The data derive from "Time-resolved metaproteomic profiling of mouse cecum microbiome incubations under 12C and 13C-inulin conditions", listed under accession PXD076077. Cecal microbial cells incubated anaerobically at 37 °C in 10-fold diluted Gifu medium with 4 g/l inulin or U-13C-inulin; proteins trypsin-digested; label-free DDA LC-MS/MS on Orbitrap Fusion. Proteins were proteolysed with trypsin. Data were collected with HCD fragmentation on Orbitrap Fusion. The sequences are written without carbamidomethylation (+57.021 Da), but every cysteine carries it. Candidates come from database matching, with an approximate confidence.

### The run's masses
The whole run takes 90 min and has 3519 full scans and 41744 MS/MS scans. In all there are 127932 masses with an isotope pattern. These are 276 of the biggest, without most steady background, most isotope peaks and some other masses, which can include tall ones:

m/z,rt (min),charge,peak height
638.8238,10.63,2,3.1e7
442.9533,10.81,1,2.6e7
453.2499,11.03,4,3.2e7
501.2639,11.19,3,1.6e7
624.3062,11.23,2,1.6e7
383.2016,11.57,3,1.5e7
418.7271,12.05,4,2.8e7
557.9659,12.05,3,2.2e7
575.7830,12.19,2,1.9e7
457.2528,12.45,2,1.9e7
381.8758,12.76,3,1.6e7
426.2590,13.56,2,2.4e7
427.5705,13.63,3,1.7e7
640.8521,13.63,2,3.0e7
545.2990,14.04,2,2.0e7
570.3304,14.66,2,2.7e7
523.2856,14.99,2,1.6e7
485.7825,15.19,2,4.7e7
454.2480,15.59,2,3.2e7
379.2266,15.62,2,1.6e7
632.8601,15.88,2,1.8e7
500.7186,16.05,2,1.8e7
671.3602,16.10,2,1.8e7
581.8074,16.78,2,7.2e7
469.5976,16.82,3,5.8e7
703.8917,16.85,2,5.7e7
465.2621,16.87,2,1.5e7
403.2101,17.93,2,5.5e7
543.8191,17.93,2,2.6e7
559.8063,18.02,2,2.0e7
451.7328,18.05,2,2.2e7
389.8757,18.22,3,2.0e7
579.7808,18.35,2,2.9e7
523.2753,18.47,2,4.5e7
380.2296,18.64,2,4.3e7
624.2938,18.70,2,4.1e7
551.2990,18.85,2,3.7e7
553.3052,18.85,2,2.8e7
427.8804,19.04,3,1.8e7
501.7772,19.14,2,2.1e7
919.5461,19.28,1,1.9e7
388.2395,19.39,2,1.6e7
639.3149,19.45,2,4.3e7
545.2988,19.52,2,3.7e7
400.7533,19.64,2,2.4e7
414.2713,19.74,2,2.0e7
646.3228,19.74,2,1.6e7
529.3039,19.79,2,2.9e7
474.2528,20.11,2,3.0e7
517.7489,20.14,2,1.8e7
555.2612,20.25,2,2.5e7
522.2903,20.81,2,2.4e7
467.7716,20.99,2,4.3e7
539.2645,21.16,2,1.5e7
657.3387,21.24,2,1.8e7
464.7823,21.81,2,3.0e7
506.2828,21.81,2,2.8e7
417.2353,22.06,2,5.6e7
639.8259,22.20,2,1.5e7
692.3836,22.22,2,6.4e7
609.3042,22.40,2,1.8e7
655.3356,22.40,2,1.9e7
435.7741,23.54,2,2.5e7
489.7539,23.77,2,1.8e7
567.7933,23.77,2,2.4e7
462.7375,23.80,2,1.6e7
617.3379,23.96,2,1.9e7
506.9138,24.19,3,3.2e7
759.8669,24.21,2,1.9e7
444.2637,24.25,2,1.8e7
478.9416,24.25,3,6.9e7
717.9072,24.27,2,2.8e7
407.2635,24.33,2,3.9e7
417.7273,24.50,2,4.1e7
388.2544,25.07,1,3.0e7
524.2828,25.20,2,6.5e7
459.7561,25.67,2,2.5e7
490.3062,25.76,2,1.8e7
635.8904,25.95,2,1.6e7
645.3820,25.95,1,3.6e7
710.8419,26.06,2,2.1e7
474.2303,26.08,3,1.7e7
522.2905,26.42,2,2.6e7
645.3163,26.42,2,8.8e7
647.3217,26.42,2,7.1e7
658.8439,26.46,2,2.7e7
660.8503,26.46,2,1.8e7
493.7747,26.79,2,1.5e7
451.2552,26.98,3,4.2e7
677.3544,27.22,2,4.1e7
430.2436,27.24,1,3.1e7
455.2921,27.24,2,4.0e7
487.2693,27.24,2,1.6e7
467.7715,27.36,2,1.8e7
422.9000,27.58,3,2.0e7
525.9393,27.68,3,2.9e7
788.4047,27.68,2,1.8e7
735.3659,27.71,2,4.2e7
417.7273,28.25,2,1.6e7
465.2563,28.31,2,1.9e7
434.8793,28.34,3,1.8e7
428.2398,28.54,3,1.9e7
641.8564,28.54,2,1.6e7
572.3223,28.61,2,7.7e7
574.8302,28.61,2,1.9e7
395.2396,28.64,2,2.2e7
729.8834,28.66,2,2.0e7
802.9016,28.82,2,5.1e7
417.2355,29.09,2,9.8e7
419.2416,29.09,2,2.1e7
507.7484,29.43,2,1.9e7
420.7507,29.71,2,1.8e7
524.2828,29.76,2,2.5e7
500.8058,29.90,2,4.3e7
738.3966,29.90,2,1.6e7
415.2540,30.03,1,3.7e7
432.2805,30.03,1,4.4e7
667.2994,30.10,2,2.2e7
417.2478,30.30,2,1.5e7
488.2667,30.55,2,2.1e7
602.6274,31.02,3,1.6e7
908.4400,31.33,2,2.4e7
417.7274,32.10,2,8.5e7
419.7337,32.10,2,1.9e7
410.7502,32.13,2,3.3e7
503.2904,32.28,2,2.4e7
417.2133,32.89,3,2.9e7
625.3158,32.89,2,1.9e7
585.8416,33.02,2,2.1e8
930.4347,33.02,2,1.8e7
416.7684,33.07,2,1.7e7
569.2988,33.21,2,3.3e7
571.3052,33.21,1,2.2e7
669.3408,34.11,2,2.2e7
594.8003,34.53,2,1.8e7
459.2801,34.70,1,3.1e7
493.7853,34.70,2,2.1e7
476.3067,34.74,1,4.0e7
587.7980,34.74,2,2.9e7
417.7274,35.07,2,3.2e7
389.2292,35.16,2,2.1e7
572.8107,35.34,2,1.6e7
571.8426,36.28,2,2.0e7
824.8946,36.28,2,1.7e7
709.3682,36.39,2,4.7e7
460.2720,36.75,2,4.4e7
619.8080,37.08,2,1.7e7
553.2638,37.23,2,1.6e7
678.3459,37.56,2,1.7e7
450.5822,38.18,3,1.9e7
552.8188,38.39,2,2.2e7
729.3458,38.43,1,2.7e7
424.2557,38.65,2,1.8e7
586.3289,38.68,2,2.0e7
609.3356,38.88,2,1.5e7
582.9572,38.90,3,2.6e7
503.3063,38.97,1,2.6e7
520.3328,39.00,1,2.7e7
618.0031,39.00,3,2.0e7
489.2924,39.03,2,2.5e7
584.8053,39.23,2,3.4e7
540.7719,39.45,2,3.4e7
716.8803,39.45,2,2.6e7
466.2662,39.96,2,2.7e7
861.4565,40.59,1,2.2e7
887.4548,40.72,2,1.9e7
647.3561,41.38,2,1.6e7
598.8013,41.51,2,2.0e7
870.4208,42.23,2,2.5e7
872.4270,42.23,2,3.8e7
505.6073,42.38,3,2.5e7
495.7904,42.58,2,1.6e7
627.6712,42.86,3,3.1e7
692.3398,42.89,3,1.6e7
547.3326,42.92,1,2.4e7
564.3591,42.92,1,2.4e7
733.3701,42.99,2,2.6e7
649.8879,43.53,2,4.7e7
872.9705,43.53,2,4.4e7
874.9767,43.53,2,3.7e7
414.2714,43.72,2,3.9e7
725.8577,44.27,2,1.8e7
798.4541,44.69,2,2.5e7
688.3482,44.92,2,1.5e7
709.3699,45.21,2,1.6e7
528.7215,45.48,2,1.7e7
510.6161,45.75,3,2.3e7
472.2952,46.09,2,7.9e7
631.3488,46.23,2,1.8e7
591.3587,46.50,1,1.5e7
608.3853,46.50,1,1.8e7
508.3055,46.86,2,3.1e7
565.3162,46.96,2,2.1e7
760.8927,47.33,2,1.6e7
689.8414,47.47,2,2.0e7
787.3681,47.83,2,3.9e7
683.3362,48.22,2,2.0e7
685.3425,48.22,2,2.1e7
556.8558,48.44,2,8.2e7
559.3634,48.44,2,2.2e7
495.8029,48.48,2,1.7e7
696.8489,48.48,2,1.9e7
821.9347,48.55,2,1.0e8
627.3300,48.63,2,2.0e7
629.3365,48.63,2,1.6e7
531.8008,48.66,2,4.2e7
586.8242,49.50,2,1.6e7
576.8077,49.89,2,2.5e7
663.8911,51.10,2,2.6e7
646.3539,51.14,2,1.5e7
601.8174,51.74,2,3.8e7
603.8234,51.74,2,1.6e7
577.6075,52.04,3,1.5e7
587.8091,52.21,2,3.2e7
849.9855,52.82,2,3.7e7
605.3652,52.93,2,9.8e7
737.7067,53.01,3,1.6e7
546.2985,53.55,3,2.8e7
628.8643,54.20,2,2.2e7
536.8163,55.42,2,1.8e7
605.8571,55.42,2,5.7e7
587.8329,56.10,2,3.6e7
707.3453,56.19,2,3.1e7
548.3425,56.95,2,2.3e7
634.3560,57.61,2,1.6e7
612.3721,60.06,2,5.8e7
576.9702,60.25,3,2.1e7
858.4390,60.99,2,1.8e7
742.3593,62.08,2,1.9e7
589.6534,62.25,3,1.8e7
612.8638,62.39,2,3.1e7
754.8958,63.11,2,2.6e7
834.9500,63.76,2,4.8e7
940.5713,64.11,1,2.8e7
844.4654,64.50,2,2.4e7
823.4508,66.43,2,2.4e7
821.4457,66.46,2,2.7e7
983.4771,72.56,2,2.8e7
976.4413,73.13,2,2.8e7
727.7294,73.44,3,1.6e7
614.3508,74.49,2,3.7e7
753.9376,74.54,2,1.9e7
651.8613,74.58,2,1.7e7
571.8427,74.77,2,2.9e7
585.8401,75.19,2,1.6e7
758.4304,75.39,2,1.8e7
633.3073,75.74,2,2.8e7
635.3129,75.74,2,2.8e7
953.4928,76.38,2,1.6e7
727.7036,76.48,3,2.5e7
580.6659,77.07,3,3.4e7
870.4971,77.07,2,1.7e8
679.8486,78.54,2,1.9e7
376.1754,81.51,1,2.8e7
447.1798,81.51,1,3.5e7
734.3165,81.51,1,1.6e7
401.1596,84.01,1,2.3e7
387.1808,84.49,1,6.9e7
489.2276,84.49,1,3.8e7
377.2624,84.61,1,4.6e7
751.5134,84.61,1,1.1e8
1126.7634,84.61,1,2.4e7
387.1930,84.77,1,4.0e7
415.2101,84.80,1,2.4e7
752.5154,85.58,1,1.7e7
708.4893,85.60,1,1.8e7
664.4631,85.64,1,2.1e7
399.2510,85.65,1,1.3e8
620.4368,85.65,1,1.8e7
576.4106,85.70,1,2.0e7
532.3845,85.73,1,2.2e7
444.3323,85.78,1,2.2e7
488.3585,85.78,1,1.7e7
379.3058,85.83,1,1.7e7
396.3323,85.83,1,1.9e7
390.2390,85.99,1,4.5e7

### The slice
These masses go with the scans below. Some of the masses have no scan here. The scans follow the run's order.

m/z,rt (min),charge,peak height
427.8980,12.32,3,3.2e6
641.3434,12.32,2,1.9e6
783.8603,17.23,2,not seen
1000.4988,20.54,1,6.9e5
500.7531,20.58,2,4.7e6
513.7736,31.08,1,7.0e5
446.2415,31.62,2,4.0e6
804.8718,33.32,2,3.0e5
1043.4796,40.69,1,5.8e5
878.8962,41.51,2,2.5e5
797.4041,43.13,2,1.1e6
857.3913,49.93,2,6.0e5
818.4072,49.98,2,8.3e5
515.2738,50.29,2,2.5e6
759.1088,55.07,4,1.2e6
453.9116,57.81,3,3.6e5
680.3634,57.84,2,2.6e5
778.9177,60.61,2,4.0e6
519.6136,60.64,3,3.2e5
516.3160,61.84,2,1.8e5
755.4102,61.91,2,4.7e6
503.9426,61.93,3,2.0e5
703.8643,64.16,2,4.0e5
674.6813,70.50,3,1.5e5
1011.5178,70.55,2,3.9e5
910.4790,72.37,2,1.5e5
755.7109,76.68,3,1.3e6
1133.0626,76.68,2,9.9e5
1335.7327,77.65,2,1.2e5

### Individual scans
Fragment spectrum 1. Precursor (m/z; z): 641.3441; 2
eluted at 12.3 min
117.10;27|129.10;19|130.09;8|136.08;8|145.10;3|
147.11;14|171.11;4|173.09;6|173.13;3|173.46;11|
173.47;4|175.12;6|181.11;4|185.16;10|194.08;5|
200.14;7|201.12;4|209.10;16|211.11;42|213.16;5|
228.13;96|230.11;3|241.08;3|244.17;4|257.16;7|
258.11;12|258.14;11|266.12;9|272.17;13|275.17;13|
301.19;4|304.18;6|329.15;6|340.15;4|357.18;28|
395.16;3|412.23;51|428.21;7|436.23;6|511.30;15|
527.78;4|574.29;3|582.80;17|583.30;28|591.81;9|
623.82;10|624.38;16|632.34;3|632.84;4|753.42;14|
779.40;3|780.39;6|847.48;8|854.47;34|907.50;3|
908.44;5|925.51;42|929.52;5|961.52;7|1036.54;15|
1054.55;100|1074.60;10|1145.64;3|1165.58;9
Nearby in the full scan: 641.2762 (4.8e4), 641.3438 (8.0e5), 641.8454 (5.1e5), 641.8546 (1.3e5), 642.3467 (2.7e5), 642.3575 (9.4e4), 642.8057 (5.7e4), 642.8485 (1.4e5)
Matches:
#1 VQEATELVHQK [0.99]
Fragment ions: 129.10 is y1-H2O+ | 130.09 is y1-NH3+ | 145.10 is int AT-CO | 147.11 is y1+ | 173.09 is int AT | 185.16 is int LV-CO | 200.14 is a2+ | 211.11 is b2-NH3+ | 213.16 is int LV | 228.13 is b2+ | 230.11 is int QE-CO | 257.16 is y2-H2O+ | 258.11 is int QE | 258.14 is y2-NH3+ | 266.12 is int HQ | 275.17 is y2+ | 329.15 is int QEA | 340.15 is b3-NH3+ | 357.18 is b3+ | 412.23 is y3+ | 428.21 is b4+ | 511.30 is y4+ | 527.78 is y9++ | 582.80 is y10-H2O++ | 583.30 is y10-NH3++ | 591.81 is y10++ | 624.38 is y5+ | 632.34 is prec-H2O++ | 632.84 is prec-H2O++ isotope | 753.42 is y6+ | 854.47 is y7+ | 907.50 is y8-H2O+ | 925.51 is y8+ | 1036.54 is y9-H2O+ | 1054.55 is y9+ | 1165.58 is y10-NH3+

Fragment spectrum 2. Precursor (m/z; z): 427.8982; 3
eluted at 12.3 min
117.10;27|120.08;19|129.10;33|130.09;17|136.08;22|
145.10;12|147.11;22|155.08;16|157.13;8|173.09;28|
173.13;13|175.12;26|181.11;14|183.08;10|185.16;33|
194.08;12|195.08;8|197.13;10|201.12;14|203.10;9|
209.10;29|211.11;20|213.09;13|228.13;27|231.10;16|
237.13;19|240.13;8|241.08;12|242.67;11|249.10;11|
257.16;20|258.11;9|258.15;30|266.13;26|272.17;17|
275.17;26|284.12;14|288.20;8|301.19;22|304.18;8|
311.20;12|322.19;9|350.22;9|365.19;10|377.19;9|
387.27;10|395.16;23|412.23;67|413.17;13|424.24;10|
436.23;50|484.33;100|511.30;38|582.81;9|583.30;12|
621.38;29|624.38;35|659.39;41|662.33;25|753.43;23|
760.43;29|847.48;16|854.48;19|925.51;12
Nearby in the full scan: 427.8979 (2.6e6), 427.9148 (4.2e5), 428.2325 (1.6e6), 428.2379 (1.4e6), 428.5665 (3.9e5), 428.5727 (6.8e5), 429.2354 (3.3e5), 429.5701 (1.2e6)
The same neutral mass as scan 1, in a different charge state and at about the same time. The peaks in common include scan 1's y1+, y2+, y3+, y4+, y5+, y6+, y7+ and y8+.
Matches:
#1 VQEATELVHQK [0.99]
Fragment ions: 129.10 is y1-H2O+ | 130.09 is y1-NH3+ | 147.11 is y1+ | 211.11 is b2-NH3+ | 228.13 is b2+ | 257.16 is y2-H2O+ | 258.15 is y2-NH3+ | 275.17 is y2+ | 350.22 is int LVH | 365.19 is int VHQ | 412.23 is y3+ | 511.30 is y4+ | 582.81 is y10-H2O++ | 583.30 is y10-H2O++ isotope | 624.38 is y5+ | 753.43 is y6+ | 854.48 is y7+ | 925.51 is y8+
Probably co-isolated: HALNPEHPVLR (3+), giving 175.12 is y1+ | 209.10 is b2+ | 288.20 is y2+ | 322.19 is b3+ | 387.27 is y3+ | 436.23 is b4+ | 484.33 is y4+ | 621.38 is y5+ | 662.33 is b6+ | 847.48 is y7+

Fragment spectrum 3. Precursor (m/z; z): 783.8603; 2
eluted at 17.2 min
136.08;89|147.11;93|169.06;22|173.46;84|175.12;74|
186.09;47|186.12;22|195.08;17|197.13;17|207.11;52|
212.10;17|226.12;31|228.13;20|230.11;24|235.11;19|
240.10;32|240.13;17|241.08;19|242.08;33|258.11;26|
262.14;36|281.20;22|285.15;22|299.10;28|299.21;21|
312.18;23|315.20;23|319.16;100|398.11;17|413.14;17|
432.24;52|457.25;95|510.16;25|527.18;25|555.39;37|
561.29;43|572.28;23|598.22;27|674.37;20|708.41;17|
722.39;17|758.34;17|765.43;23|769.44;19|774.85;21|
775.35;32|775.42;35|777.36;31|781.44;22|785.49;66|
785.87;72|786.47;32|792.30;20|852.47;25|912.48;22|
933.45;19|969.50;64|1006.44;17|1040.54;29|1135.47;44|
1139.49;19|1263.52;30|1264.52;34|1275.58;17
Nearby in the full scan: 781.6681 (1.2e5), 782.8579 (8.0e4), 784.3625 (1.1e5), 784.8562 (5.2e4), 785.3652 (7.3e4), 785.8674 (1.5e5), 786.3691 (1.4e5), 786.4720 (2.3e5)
Matches:
#1 SN(-17.03)GGNNAGHTIEIGDK [0.70]
#2 other [0.30]
Fragment ions: 147.11 is y1+ | 242.08 is b3+ | 262.14 is y2+ | 299.10 is b4+ | 319.16 is y3+ | 413.14 is b5+ | 432.24 is y4+ | 510.16 is b6-NH3+ | 527.18 is b6+ | 561.29 is y5+ | 598.22 is b7+ | 674.37 is y6+ | 774.85 is prec-H2O++ | 775.35 is prec-NH3++ | 775.42 is y7+ | 792.30 is b9+ | 912.48 is y8+ | 969.50 is y9+ | 1006.44 is b11+ | 1040.54 is y10+ | 1135.47 is b12+

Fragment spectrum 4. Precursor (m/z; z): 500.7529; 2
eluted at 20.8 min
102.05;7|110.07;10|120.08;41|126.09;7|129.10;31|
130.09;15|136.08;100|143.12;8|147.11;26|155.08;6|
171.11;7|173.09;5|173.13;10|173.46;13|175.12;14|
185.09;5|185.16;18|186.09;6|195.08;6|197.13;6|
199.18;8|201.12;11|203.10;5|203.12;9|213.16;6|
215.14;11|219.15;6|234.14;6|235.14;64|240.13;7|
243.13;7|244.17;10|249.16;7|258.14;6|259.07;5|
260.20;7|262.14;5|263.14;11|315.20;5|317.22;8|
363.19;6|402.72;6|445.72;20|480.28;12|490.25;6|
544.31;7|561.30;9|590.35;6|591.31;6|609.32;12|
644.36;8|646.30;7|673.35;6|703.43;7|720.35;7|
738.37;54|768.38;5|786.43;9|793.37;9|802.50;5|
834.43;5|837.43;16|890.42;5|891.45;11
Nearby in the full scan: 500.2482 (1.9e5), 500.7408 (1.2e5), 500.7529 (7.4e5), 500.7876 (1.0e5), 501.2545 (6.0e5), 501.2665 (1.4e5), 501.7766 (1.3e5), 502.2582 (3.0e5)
Matches:
#1 YVEEYGIK [0.99]
Fragment ions: 102.05 is immonium E | 129.10 is y1-H2O+ | 130.09 is y1-NH3+ | 136.08 is immonium Y | 143.12 is int GI-CO | 147.11 is y1+ | 171.11 is int GI | 235.14 is a2+ | 260.20 is y2+ | 263.14 is b2+ | 317.22 is y3+ | 480.28 is y4+ | 591.31 is y5-H2O+ | 609.32 is y5+ | 720.35 is y6-H2O+ | 738.37 is y6+ | 837.43 is y7+

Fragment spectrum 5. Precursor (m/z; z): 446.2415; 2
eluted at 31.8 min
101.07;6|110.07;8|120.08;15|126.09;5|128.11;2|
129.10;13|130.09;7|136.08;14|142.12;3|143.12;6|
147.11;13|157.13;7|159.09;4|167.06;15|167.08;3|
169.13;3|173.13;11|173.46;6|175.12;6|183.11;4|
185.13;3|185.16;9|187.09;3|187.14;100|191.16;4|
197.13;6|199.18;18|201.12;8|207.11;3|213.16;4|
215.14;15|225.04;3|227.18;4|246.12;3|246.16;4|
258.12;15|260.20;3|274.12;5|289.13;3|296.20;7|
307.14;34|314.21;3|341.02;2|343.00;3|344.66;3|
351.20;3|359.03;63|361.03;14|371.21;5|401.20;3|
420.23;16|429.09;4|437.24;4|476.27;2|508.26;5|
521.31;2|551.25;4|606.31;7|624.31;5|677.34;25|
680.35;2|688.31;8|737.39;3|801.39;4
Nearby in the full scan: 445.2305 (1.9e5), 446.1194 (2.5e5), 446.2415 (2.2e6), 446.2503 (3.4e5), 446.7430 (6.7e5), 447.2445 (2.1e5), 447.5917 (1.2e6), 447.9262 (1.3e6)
Matches:
#1 TIAWICK [0.99]
Fragment ions: 129.10 is y1-H2O+ | 130.09 is y1-NH3+ | 147.11 is y1+ | 159.09 is immonium W | 187.14 is a2+ | 197.13 is b2-H2O+ | 215.14 is b2+ | 289.13 is y2-H2O+ | 307.14 is y2+ | 371.21 is int IAW | 420.23 is y3+ | 606.31 is y4+ | 677.34 is y5+

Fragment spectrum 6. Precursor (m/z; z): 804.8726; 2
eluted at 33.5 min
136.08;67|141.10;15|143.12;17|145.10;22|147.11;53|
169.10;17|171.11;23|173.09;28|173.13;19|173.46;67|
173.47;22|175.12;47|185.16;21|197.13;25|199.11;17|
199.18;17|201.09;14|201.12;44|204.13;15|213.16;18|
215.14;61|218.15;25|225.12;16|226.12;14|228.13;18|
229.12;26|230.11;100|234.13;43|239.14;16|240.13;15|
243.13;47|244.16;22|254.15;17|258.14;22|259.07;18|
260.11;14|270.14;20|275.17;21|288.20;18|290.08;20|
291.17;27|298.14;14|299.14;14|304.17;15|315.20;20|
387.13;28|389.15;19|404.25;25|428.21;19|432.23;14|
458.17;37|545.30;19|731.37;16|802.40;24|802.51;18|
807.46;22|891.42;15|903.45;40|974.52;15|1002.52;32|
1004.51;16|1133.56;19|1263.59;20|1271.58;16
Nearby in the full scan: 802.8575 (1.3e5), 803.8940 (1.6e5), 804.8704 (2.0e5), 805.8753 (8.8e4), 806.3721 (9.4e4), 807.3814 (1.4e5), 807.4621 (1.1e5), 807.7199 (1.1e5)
Matches:
#1 EM(+15.99)QAMVTAADQELR [0.99]
Fragment ions: 175.12 is y1+ | 259.07 is b2-H2O+ | 288.20 is y2+ | 387.13 is b3-H2O+ | 458.17 is b4-H2O+ | 545.30 is y4+ | 731.37 is y6+ | 802.40 is y7+ | 903.45 is y8+ | 1002.52 is y9+ | 1133.56 is y10+

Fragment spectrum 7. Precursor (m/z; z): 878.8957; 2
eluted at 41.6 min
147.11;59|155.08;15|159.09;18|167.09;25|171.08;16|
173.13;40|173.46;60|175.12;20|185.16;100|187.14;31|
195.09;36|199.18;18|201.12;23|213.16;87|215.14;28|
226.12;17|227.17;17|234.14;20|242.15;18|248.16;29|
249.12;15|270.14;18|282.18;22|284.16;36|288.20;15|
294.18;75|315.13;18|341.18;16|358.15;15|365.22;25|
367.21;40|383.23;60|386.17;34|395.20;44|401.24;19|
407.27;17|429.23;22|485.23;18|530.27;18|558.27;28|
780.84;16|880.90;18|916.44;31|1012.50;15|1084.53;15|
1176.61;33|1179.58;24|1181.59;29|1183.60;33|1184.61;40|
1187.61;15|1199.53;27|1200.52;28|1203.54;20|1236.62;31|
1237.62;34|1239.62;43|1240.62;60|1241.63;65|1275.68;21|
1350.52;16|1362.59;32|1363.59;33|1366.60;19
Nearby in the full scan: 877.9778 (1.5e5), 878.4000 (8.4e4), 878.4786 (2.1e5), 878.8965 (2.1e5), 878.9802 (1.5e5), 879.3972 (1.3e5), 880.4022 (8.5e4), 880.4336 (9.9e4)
Matches:
#1 TVGHYSNDEMSEIFK [0.90]
Fragment ions: 147.11 is y1+ | 173.13 is a2+ | 201.12 is b2+ | 294.18 is y2+ | 367.21 is a4+ | 395.20 is b4+ | 407.27 is y3+ | 530.27 is a5+ | 558.27 is b5+ | 1199.53 is y10+ | 1200.52 is y10+ isotope | 1350.52 is b12+ | 1362.59 is y11+ | 1363.59 is y11+ isotope

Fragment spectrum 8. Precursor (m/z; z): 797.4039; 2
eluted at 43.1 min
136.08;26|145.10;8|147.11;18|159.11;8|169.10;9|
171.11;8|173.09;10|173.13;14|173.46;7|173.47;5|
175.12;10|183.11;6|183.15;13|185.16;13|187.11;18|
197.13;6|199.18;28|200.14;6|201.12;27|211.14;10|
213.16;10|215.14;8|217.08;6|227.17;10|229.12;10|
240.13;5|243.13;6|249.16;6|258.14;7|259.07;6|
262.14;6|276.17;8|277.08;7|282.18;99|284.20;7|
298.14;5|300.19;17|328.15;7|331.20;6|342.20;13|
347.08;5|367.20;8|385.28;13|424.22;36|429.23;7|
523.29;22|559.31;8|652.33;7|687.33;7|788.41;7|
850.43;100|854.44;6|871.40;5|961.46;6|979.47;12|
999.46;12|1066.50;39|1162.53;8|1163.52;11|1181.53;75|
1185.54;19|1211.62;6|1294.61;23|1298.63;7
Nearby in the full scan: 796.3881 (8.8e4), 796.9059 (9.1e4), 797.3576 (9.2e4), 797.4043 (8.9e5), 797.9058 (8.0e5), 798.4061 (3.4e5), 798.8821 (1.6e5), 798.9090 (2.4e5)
Matches:
#1 VSLIDSEPTEVGGYK [0.99]
Fragment ions: 136.08 is immonium Y | 147.11 is y1+ | 159.11 is a2+ | 169.10 is b2-H2O+ | 173.13 is int SL-CO | 183.11 is int SL-H2O | 187.11 is b2+ | 199.18 is int LI-CO | 201.12 is int SL | 217.08 is int SE | 227.17 is int LI | 229.12 is int ID | 282.18 is b3-H2O+ | 300.19 is b3+ | 328.15 is int EPT | 342.20 is int LID | 367.20 is y3+ | 424.22 is y4+ | 429.23 is int SLID | 523.29 is y5+ | 652.33 is y6+ | 850.43 is y8+ | 961.46 is y9-H2O+ | 979.47 is y9+ | 1066.50 is y10+ | 1163.52 is y11-H2O+ | 1181.53 is y11+ | 1294.61 is y12+

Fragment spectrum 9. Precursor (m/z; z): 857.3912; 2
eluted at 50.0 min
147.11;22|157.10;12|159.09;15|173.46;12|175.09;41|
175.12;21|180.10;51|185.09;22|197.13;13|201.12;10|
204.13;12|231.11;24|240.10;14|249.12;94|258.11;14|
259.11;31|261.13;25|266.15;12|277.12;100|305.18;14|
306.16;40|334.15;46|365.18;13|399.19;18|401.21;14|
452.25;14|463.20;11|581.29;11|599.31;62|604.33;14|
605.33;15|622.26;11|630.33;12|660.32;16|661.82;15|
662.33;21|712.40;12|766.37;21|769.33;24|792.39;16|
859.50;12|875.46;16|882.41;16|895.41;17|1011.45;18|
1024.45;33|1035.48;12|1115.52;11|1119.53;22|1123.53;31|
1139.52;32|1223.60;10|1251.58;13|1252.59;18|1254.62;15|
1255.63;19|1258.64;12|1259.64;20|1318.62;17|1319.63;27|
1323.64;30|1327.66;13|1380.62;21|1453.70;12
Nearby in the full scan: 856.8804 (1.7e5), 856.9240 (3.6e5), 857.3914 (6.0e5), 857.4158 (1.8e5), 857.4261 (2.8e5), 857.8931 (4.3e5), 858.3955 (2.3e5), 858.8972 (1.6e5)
Matches:
#1 FWEQVEEGQEFTGK [0.99]
Fragment ions: 147.11 is y1+ | 159.09 is immonium W | 204.13 is y2+ | 305.18 is y3+ | 306.16 is a2+ | 334.15 is b2+ | 452.25 is y4+ | 463.20 is b3+ | 581.29 is y5+ | 766.37 is y7+ | 895.41 is y8+ | 1024.45 is y9+ | 1123.53 is y10+ | 1251.58 is y11+ | 1252.59 is y11+ isotope | 1380.62 is y12+

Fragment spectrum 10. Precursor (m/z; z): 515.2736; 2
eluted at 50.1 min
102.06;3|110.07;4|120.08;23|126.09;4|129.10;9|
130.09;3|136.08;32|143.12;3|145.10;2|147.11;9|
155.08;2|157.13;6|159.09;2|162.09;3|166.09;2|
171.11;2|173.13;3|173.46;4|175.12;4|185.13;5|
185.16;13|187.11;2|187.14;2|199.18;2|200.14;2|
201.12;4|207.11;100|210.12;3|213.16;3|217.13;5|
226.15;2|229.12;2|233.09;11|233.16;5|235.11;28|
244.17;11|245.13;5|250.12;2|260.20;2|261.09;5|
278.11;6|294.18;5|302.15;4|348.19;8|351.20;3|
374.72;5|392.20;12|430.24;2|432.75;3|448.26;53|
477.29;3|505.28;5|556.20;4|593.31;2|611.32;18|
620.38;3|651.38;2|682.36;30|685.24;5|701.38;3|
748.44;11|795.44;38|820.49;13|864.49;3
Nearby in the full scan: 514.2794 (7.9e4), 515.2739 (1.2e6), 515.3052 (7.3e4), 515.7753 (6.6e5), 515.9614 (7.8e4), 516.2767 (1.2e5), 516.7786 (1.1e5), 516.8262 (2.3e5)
Matches:
#1 SFLAYPGFK [0.99]
Fragment ions: 120.08 is immonium F | 129.10 is y1-H2O+ | 130.09 is y1-NH3+ | 136.08 is immonium Y | 147.11 is y1+ | 155.08 is int PG | 157.13 is int LA-CO | 185.13 is int LA | 207.11 is a2+ | 235.11 is b2+ | 294.18 is y2+ | 302.15 is int PGF | 348.19 is b3+ | 351.20 is y3+ | 430.24 is y4-H2O+ | 448.26 is y4+ | 611.32 is y5+ | 682.36 is y6+ | 795.44 is y7+

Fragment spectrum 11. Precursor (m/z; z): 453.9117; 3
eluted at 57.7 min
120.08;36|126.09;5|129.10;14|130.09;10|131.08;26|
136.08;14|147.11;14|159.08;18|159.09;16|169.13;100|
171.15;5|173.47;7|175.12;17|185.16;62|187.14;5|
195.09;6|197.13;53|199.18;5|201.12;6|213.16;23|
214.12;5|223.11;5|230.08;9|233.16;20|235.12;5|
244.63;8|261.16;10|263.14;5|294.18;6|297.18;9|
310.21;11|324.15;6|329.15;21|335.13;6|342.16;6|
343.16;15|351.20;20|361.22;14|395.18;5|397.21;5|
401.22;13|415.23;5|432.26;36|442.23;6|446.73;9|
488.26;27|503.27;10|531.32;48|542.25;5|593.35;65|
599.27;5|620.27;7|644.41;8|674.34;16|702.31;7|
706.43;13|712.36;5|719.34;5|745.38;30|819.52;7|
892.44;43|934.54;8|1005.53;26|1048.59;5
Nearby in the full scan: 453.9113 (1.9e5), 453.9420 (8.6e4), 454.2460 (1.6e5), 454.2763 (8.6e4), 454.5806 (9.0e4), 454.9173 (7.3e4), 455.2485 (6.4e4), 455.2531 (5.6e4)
Matches:
#1 GTPVIFAWHGFK [0.99]
Fragment ions: 120.08 is immonium F | 129.10 is y1-H2O+ | 130.09 is y1-NH3+ | 131.08 is a2+ | 147.11 is y1+ | 159.08 is b2+ | 159.09 is immonium W | 244.63 is y4++ | 294.18 is y2+ | 310.21 is int PVI | 342.16 is int HGF | 351.20 is y3+ | 395.18 is int AWH | 401.22 is y10+++ | 446.73 is y7++ | 488.26 is y4+ | 503.27 is y8++ | 542.25 is int FAWH | 674.34 is y5+ | 745.38 is y6+ | 892.44 is y7+ | 1005.53 is y8+

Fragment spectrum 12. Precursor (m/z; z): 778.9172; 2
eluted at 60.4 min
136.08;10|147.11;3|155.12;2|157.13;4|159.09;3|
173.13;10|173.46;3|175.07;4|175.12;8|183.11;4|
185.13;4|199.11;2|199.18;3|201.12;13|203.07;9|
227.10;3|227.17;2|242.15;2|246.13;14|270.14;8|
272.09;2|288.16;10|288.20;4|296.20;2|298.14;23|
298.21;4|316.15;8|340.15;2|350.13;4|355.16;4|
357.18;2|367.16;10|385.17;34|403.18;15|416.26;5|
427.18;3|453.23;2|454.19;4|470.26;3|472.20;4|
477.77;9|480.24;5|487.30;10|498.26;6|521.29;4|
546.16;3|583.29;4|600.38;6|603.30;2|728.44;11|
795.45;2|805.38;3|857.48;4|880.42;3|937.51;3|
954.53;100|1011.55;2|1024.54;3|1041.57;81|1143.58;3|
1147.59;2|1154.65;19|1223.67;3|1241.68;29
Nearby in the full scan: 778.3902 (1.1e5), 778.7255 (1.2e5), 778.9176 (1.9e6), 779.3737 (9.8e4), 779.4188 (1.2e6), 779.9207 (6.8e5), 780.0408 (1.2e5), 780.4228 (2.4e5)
Matches:
#1 DSISLSPEQLAQLR [0.99]
Fragment ions: 157.13 is int LA-CO | 173.13 is int SI-CO | 175.07 is a2+ | 175.12 is y1+ | 183.11 is int SI-H2O | 185.13 is int LA | 199.11 is int PE-CO | 201.12 is int SI | 203.07 is b2+ | 227.10 is int PE | 242.15 is int QL | 288.16 is a3+ | 288.20 is y2+ | 298.14 is b3-H2O+ | 316.15 is b3+ | 355.16 is int PEQ | 385.17 is b4-H2O+ | 403.18 is b4+ | 416.26 is y3+ | 477.77 is y8++ | 487.30 is y4+ | 498.26 is b5-H2O+ | 521.29 is y9++ | 600.38 is y5+ | 603.30 is b6+ | 728.44 is y6+ | 857.48 is y7+ | 937.51 is y8-NH3+ | 954.53 is y8+ | 1024.54 is y9-NH3+ | 1041.57 is y9+ | 1154.65 is y10+ | 1223.67 is y11-H2O+ | 1241.68 is y11+

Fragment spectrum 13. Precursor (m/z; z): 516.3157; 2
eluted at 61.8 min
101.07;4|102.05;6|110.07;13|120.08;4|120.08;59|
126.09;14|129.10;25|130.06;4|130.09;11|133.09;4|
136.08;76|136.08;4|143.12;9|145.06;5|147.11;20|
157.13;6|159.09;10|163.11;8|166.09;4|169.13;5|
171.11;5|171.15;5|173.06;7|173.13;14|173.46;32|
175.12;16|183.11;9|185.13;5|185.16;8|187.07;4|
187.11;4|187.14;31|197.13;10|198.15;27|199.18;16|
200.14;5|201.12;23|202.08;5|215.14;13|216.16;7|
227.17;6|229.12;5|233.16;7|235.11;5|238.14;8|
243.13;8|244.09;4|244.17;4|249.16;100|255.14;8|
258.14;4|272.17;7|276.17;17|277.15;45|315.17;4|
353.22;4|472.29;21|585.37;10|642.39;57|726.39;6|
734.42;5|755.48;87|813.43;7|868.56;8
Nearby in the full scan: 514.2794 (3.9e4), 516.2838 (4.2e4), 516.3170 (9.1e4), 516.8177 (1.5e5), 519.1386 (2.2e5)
Matches:
#1 YLLGLSLPR [0.99]
Fragment ions: 136.08 is immonium Y | 143.12 is int LG-CO | 171.11 is int LG | 173.13 is int LS-CO | 175.12 is y1+ | 183.11 is int LS-H2O | 199.18 is int LL-CO | 201.12 is int LS | 227.17 is int LL | 249.16 is a2+ | 255.14 is y2-NH3+ | 258.14 is int GLS | 272.17 is y2+ | 277.15 is b2+ | 472.29 is y4+ | 585.37 is y5+ | 642.39 is y6+ | 755.48 is y7+ | 868.56 is y8+

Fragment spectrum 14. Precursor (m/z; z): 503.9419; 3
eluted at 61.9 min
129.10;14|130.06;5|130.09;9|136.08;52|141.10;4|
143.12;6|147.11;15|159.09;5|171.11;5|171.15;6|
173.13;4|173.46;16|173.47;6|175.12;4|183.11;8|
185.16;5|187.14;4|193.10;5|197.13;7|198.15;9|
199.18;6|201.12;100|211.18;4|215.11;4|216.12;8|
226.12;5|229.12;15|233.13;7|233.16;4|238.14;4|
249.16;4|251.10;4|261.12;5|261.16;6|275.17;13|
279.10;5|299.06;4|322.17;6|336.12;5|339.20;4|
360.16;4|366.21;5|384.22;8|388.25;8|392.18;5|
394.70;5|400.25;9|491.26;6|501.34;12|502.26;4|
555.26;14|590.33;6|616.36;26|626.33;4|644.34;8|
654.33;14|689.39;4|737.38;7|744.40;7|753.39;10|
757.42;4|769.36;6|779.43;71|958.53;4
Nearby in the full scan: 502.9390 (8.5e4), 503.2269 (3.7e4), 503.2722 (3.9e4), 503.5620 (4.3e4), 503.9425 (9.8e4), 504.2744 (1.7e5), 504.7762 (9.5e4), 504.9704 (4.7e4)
Matches:
#1 QVGVPYIVVFM(+15.99)NK [0.99]
Fragment ions: 129.10 is y1-H2O+ | 130.09 is y1-NH3+ | 136.08 is immonium Y | 147.11 is y1+ | 261.16 is y2+ | 366.21 is b4-H2O+ | 384.22 is b4+ | 491.26 is y4-CH4SO+ | 555.26 is y4+ | 590.33 is y5-CH4SO+ | 626.33 is b6-H2O+ | 644.34 is b6+ | 654.33 is y5+ | 689.39 is y6-CH4SO+ | 753.39 is y6+ | 757.42 is b7+

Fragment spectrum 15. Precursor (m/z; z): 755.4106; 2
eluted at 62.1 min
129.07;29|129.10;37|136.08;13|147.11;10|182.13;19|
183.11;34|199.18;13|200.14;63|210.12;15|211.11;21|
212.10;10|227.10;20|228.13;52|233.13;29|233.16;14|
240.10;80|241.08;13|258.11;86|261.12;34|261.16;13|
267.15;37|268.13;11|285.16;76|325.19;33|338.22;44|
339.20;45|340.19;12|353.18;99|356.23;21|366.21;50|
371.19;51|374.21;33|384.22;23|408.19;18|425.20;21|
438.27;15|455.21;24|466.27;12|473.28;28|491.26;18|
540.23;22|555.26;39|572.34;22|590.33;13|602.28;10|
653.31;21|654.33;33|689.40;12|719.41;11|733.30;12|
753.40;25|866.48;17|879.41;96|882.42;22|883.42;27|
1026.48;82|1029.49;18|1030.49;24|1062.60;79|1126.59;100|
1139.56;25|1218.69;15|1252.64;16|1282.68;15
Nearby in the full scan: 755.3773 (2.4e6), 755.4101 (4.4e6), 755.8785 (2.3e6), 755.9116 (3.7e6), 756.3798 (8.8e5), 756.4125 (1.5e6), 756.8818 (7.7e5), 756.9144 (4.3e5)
Same neutral mass as scan 14, in a different charge state and at about the same time. Recurring here: scan 14's b4+, y1+, y2+, y4+, y5+ and y6+.
Matches:
#1 QVGVPYIVVFM(+15.99)NK [0.99]
Fragment ions: 129.10 is y1-H2O+ | 136.08 is immonium Y | 147.11 is y1+ | 200.14 is a2+ | 210.12 is b2-H2O+ | 211.11 is b2-NH3+ | 228.13 is b2+ | 261.16 is y2+ | 267.15 is b3-H2O+ | 268.13 is b3-NH3+ | 285.16 is b3+ | 356.23 is a4+ | 366.21 is b4-H2O+ | 374.21 is int PYI | 384.22 is b4+ | 408.19 is y3+ | 473.28 is int VPYI | 491.26 is y4-CH4SO+ | 555.26 is y4+ | 572.34 is int PYIVV | 590.33 is y5-CH4SO+ | 654.33 is y5+ | 689.40 is y6-CH4SO+ | 719.41 is int PYIVVF | 753.40 is y6+ | 866.48 is y7+ | 1062.60 is y9-CH4SO+ | 1126.59 is y9+ | 1218.69 is y11-CH4SO+ | 1282.68 is y11+

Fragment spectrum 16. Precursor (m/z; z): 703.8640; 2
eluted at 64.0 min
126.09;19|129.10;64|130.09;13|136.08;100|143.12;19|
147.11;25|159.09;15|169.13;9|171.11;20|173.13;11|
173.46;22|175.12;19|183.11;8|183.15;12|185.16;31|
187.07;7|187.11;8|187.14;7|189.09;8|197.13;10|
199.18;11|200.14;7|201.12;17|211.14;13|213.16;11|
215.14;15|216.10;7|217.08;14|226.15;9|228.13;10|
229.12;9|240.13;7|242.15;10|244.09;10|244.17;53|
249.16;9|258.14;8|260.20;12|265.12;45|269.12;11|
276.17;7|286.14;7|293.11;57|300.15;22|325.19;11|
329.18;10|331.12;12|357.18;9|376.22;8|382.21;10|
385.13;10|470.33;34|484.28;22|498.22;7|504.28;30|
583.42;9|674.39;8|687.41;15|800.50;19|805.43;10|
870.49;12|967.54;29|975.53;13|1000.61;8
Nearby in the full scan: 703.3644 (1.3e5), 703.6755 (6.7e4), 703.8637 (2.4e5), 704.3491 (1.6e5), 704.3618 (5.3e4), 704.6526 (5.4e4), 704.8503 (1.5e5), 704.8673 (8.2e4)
Matches:
#1 YEFPGDDIPIIK [0.99]
Fragment ions: 129.10 is y1-H2O+ | 130.09 is y1-NH3+ | 136.08 is immonium Y | 147.11 is y1+ | 260.20 is y2+ | 265.12 is a2+ | 293.11 is b2+ | 385.13 is int PGDD | 470.33 is y4+ | 484.28 is y9++ | 498.22 is int PGDDI | 583.42 is y5+ | 870.49 is y8+ | 967.54 is y9+

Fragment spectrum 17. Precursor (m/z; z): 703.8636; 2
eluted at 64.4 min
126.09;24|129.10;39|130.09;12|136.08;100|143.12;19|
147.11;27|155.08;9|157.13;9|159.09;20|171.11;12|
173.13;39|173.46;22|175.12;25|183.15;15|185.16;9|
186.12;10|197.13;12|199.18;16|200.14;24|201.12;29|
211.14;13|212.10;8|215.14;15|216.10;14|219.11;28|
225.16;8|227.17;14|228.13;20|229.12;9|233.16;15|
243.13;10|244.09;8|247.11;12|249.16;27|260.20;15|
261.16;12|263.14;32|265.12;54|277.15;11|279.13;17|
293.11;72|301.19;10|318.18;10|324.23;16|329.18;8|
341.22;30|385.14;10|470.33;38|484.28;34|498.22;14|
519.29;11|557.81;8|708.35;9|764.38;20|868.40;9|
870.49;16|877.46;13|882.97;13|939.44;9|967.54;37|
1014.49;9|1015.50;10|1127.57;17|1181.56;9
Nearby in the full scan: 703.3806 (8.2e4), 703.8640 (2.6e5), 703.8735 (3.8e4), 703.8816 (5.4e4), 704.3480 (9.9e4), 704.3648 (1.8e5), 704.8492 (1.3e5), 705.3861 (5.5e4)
The same precursor as scan 16 and at about the same time. The peaks in common include that scan's b2+, y1+, y2+, y4+, y8+, y9+ and y9++.
Matches:
#1 YEFPGDDIPIIK [0.99]
Fragment ions: 129.10 is y1-H2O+ | 130.09 is y1-NH3+ | 136.08 is immonium Y | 147.11 is y1+ | 260.20 is y2+ | 265.12 is a2+ | 293.11 is b2+ | 324.23 is int IPI | 385.14 is int PGDD | 470.33 is y4+ | 484.28 is y9++ | 498.22 is int PGDDI | 557.81 is y10++ | 870.49 is y8+ | 967.54 is y9+

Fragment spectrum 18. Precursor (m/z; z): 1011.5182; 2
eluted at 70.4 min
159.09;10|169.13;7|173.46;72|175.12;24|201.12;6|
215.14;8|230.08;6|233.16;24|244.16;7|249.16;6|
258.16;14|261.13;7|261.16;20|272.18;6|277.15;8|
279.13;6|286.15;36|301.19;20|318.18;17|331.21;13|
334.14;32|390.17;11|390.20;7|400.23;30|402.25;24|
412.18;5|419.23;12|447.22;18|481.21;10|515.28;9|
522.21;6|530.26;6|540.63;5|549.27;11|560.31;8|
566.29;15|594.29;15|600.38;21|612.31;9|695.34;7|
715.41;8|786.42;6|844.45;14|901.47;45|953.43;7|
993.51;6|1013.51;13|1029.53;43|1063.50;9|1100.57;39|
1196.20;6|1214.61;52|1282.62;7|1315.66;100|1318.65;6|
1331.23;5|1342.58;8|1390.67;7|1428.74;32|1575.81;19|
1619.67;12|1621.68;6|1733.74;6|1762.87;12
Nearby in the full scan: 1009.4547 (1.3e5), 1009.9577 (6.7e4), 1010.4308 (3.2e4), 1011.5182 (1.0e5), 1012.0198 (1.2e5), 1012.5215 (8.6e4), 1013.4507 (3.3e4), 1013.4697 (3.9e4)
Matches:
#1 LFGEFLTNAQGEDVVAGVR [0.99]
Fragment ions: 175.12 is y1+ | 215.14 is int LT | 233.16 is a2+ | 261.16 is b2+ | 318.18 is b3+ | 331.21 is y3+ | 334.14 is int FGE | 390.20 is int EFL | 402.25 is y4+ | 419.23 is a4+ | 447.22 is b4+ | 481.21 is int FGEF | 566.29 is a5+ | 594.29 is b5+ | 600.38 is y6+ | 715.41 is y7+ | 844.45 is y8+ | 901.47 is y9+ | 993.51 is b9+ | 1029.53 is y10+ | 1100.57 is y11+ | 1214.61 is y12+ | 1315.66 is y13+ | 1428.74 is y14+ | 1575.81 is y15+

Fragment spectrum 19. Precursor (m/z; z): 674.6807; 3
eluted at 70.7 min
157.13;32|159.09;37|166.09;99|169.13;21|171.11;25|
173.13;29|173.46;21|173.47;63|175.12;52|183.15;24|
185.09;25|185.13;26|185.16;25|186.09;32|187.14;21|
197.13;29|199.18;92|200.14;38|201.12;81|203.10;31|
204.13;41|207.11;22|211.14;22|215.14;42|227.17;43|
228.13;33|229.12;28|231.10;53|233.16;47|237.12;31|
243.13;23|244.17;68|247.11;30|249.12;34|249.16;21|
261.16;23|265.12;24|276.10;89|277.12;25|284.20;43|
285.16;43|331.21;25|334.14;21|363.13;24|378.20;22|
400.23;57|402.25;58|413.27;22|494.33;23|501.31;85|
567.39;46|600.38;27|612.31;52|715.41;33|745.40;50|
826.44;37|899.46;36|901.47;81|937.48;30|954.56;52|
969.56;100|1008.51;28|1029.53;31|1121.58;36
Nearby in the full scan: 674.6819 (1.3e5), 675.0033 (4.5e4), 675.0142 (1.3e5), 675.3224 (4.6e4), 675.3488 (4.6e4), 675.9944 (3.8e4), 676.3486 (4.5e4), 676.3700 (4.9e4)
Same neutral mass as scan 18, at another charge and at about the same time. Recurring here: scan 18's b2+, y1+, y3+, y4+, y6+, y7+, y9+ and y10+.
Matches:
#1 LFGEFLTNAQGEDVVAGVR [0.99]
Fragment ions: 175.12 is y1+ | 228.13 is int VAG | 233.16 is a2+ | 261.16 is b2+ | 331.21 is y3+ | 334.14 is int FGE | 402.25 is y4+ | 501.31 is y5+ | 600.38 is y6+ | 715.41 is y7+ | 826.44 is y8-H2O+ | 901.47 is y9+ | 1029.53 is y10+

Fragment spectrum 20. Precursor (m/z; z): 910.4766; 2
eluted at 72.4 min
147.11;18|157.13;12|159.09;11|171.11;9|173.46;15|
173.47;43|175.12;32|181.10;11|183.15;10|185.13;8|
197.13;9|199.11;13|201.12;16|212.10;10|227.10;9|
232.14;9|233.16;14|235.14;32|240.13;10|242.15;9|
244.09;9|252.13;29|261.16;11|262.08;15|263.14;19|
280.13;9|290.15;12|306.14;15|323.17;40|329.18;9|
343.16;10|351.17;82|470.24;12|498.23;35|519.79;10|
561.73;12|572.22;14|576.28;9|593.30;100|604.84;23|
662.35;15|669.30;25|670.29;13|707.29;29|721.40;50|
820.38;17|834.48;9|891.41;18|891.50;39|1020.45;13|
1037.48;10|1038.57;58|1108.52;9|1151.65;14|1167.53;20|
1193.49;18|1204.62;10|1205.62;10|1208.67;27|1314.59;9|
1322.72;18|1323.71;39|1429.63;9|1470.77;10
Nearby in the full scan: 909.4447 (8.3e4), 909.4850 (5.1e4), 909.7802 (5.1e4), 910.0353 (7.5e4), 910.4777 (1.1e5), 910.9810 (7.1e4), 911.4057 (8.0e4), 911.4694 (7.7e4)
Matches:
#1 (-17.03)-QPAAFNGIFGIKPTYGR [0.99]
Fragment ions: 171.11 is int GI | 175.12 is y1+ | 181.10 is a2+ | 199.11 is int PT | 232.14 is y2+ | 233.16 is int IF-CO | 240.13 is int PAA | 252.13 is a3+ | 261.16 is int IF | 280.13 is b3+ | 323.17 is a4+ | 351.17 is b4+ | 470.24 is a5+ | 498.23 is b5+ | 519.79 is y9++ | 576.28 is y5-NH3+ | 593.30 is y5+ | 604.84 is y11++ | 669.30 is b7+ | 721.40 is y6+ | 834.48 is y7+ | 891.50 is y8+ | 1038.57 is y9+ | 1151.65 is y10+ | 1208.67 is y11+ | 1322.72 is y12+

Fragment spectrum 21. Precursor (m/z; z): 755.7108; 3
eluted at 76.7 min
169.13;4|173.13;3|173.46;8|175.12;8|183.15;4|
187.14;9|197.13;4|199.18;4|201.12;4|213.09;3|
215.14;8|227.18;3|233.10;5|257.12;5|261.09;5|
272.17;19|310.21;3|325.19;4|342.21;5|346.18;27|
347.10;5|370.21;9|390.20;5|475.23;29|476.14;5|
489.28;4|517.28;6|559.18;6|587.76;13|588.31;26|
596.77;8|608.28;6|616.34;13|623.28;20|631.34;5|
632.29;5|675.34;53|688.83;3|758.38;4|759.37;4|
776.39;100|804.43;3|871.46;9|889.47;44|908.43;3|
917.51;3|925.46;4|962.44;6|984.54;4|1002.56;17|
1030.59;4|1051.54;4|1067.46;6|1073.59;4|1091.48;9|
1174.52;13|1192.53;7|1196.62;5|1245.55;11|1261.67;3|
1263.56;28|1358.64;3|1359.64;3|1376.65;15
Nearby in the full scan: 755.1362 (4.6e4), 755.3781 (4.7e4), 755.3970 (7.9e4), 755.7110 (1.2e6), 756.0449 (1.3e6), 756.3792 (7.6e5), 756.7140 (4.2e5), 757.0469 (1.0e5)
Matches:
#1 LGAGAFVCGEETALLTSIEGNR [0.99]
Fragment ions: 173.13 is int SI-CO | 175.12 is y1+ | 187.14 is int LT-CO | 197.13 is int LT-H2O | 199.18 is int LL-CO | 201.12 is int SI | 215.14 is int LT | 227.18 is int LL | 257.12 is int GAGA | 342.21 is a5+ | 346.18 is y3+ | 347.10 is int CGE | 370.21 is b5+ | 475.23 is y4+ | 476.14 is int CGEE | 489.28 is a6+ | 517.28 is b6+ | 588.31 is y5+ | 616.34 is b7+ | 675.34 is y6+ | 759.37 is y7-NH3+ | 871.46 is y8-H2O+ | 889.47 is y8+ | 962.44 is b10+ | 984.54 is y9-H2O+ | 1002.56 is y9+ | 1073.59 is y10+ | 1091.48 is b11+ | 1174.52 is b12-H2O+ | 1192.53 is b12+ | 1245.55 is b13-H2O+ | 1263.56 is b13+ | 1358.64 is b14-H2O+ | 1359.64 is b14-H2O+ isotope | 1376.65 is b14+

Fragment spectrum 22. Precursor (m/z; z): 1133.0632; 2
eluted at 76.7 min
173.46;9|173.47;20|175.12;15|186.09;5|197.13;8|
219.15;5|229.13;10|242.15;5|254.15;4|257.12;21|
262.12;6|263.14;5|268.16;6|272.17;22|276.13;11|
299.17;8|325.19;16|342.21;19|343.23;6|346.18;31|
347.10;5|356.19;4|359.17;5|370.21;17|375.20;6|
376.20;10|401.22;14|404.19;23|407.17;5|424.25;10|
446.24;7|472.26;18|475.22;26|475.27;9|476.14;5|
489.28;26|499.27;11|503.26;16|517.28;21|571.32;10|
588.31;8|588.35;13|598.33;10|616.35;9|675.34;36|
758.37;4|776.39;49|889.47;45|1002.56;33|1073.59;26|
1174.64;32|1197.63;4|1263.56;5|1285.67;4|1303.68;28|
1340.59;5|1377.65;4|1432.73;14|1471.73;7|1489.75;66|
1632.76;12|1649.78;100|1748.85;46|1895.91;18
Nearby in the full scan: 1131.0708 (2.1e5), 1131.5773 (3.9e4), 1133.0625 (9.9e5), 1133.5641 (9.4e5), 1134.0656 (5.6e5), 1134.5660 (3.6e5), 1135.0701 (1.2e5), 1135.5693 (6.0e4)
The same neutral mass as scan 21, in a different charge state and at about the same time. Shared peaks include that scan's y1+, y3+, y4+, y5+, y6+, y8+, y9+ and y10+.
Matches:
#1 LGAGAFVCGEETALLTSIEGNR [0.99]
Fragment ions: 175.12 is y1+ | 186.09 is int GAG | 242.15 is b3+ | 257.12 is int GAGA | 276.13 is int GAF | 299.17 is b4+ | 342.21 is a5+ | 346.18 is y3+ | 347.10 is int CGE | 370.21 is b5+ | 375.20 is int GAFV | 407.17 is int FVC | 475.22 is y4+ | 476.14 is int CGEE | 489.28 is a6+ | 499.27 is b6-H2O+ | 517.28 is b6+ | 588.31 is y5+ | 588.35 is a7+ | 598.33 is b7-H2O+ | 616.35 is b7+ | 675.34 is y6+ | 758.37 is b8-H2O+ | 889.47 is y8+ | 1002.56 is y9+ | 1073.59 is y10+ | 1174.64 is y11+ | 1263.56 is b13+ | 1285.67 is y12-H2O+ | 1303.68 is y12+ | 1432.73 is y13+ | 1471.73 is b15-H2O+ | 1489.75 is b15+ | 1632.76 is y15-NH3+ | 1649.78 is y15+ | 1748.85 is y16+ | 1895.91 is y17+

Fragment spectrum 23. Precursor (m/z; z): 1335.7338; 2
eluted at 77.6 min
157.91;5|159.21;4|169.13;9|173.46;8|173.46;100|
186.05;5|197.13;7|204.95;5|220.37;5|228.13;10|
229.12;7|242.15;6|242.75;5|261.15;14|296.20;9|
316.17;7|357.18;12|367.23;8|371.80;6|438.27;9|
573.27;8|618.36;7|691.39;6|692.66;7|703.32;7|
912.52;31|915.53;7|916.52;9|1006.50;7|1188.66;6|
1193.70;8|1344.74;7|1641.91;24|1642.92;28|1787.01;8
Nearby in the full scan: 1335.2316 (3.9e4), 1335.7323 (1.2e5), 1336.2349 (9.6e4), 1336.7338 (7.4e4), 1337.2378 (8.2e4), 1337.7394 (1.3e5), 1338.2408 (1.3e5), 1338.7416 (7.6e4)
Matches:
#1 VEQSFPVVAAPSILGYVPDQVLVGGK as its M+1 isotope [0.60]
#2 other [0.40]
Fragment ions: 229.12 is b2+ | 242.15 is int VAA | 261.15 is y3+ | 296.20 is int PVV | 357.18 is b3+ | 367.23 is int PVVA | 438.27 is int PVVAA | 573.27 is b5-H2O+ | 912.52 is y9+ | 1344.74 is y13+ | 1641.91 is y16+ | 1642.92 is y16+ isotope

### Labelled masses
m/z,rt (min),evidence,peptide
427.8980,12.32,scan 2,VQEATELVHQK
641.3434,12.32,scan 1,VQEATELVHQK
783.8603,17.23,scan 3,SN(-17.03)GGNNAGHTIEIGDK (uncertain)
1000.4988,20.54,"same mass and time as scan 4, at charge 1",YVEEYGIK
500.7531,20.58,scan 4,YVEEYGIK
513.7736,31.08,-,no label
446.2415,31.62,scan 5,TIAWICK
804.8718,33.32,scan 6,EM(+15.99)QAMVTAADQELR
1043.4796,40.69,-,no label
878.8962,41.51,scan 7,TVGHYSNDEMSEIFK
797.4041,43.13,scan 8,VSLIDSEPTEVGGYK
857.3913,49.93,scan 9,FWEQVEEGQEFTGK
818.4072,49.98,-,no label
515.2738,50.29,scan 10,SFLAYPGFK
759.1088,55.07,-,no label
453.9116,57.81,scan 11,GTPVIFAWHGFK
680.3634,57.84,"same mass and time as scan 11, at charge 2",GTPVIFAWHGFK
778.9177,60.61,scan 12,DSISLSPEQLAQLR
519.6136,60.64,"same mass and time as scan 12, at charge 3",DSISLSPEQLAQLR
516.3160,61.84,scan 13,YLLGLSLPR
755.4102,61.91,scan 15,QVGVPYIVVFM(+15.99)NK
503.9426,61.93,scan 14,QVGVPYIVVFM(+15.99)NK
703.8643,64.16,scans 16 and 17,YEFPGDDIPIIK
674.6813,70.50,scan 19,LFGEFLTNAQGEDVVAGVR
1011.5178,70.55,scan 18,LFGEFLTNAQGEDVVAGVR
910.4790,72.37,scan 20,(-17.03)-QPAAFNGIFGIKPTYGR
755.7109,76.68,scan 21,LGAGAFVCGEETALLTSIEGNR
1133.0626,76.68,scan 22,LGAGAFVCGEETALLTSIEGNR
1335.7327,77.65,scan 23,VEQSFPVVAAPSILGYVPDQVLVGGK as its M+1 isotope (uncertain)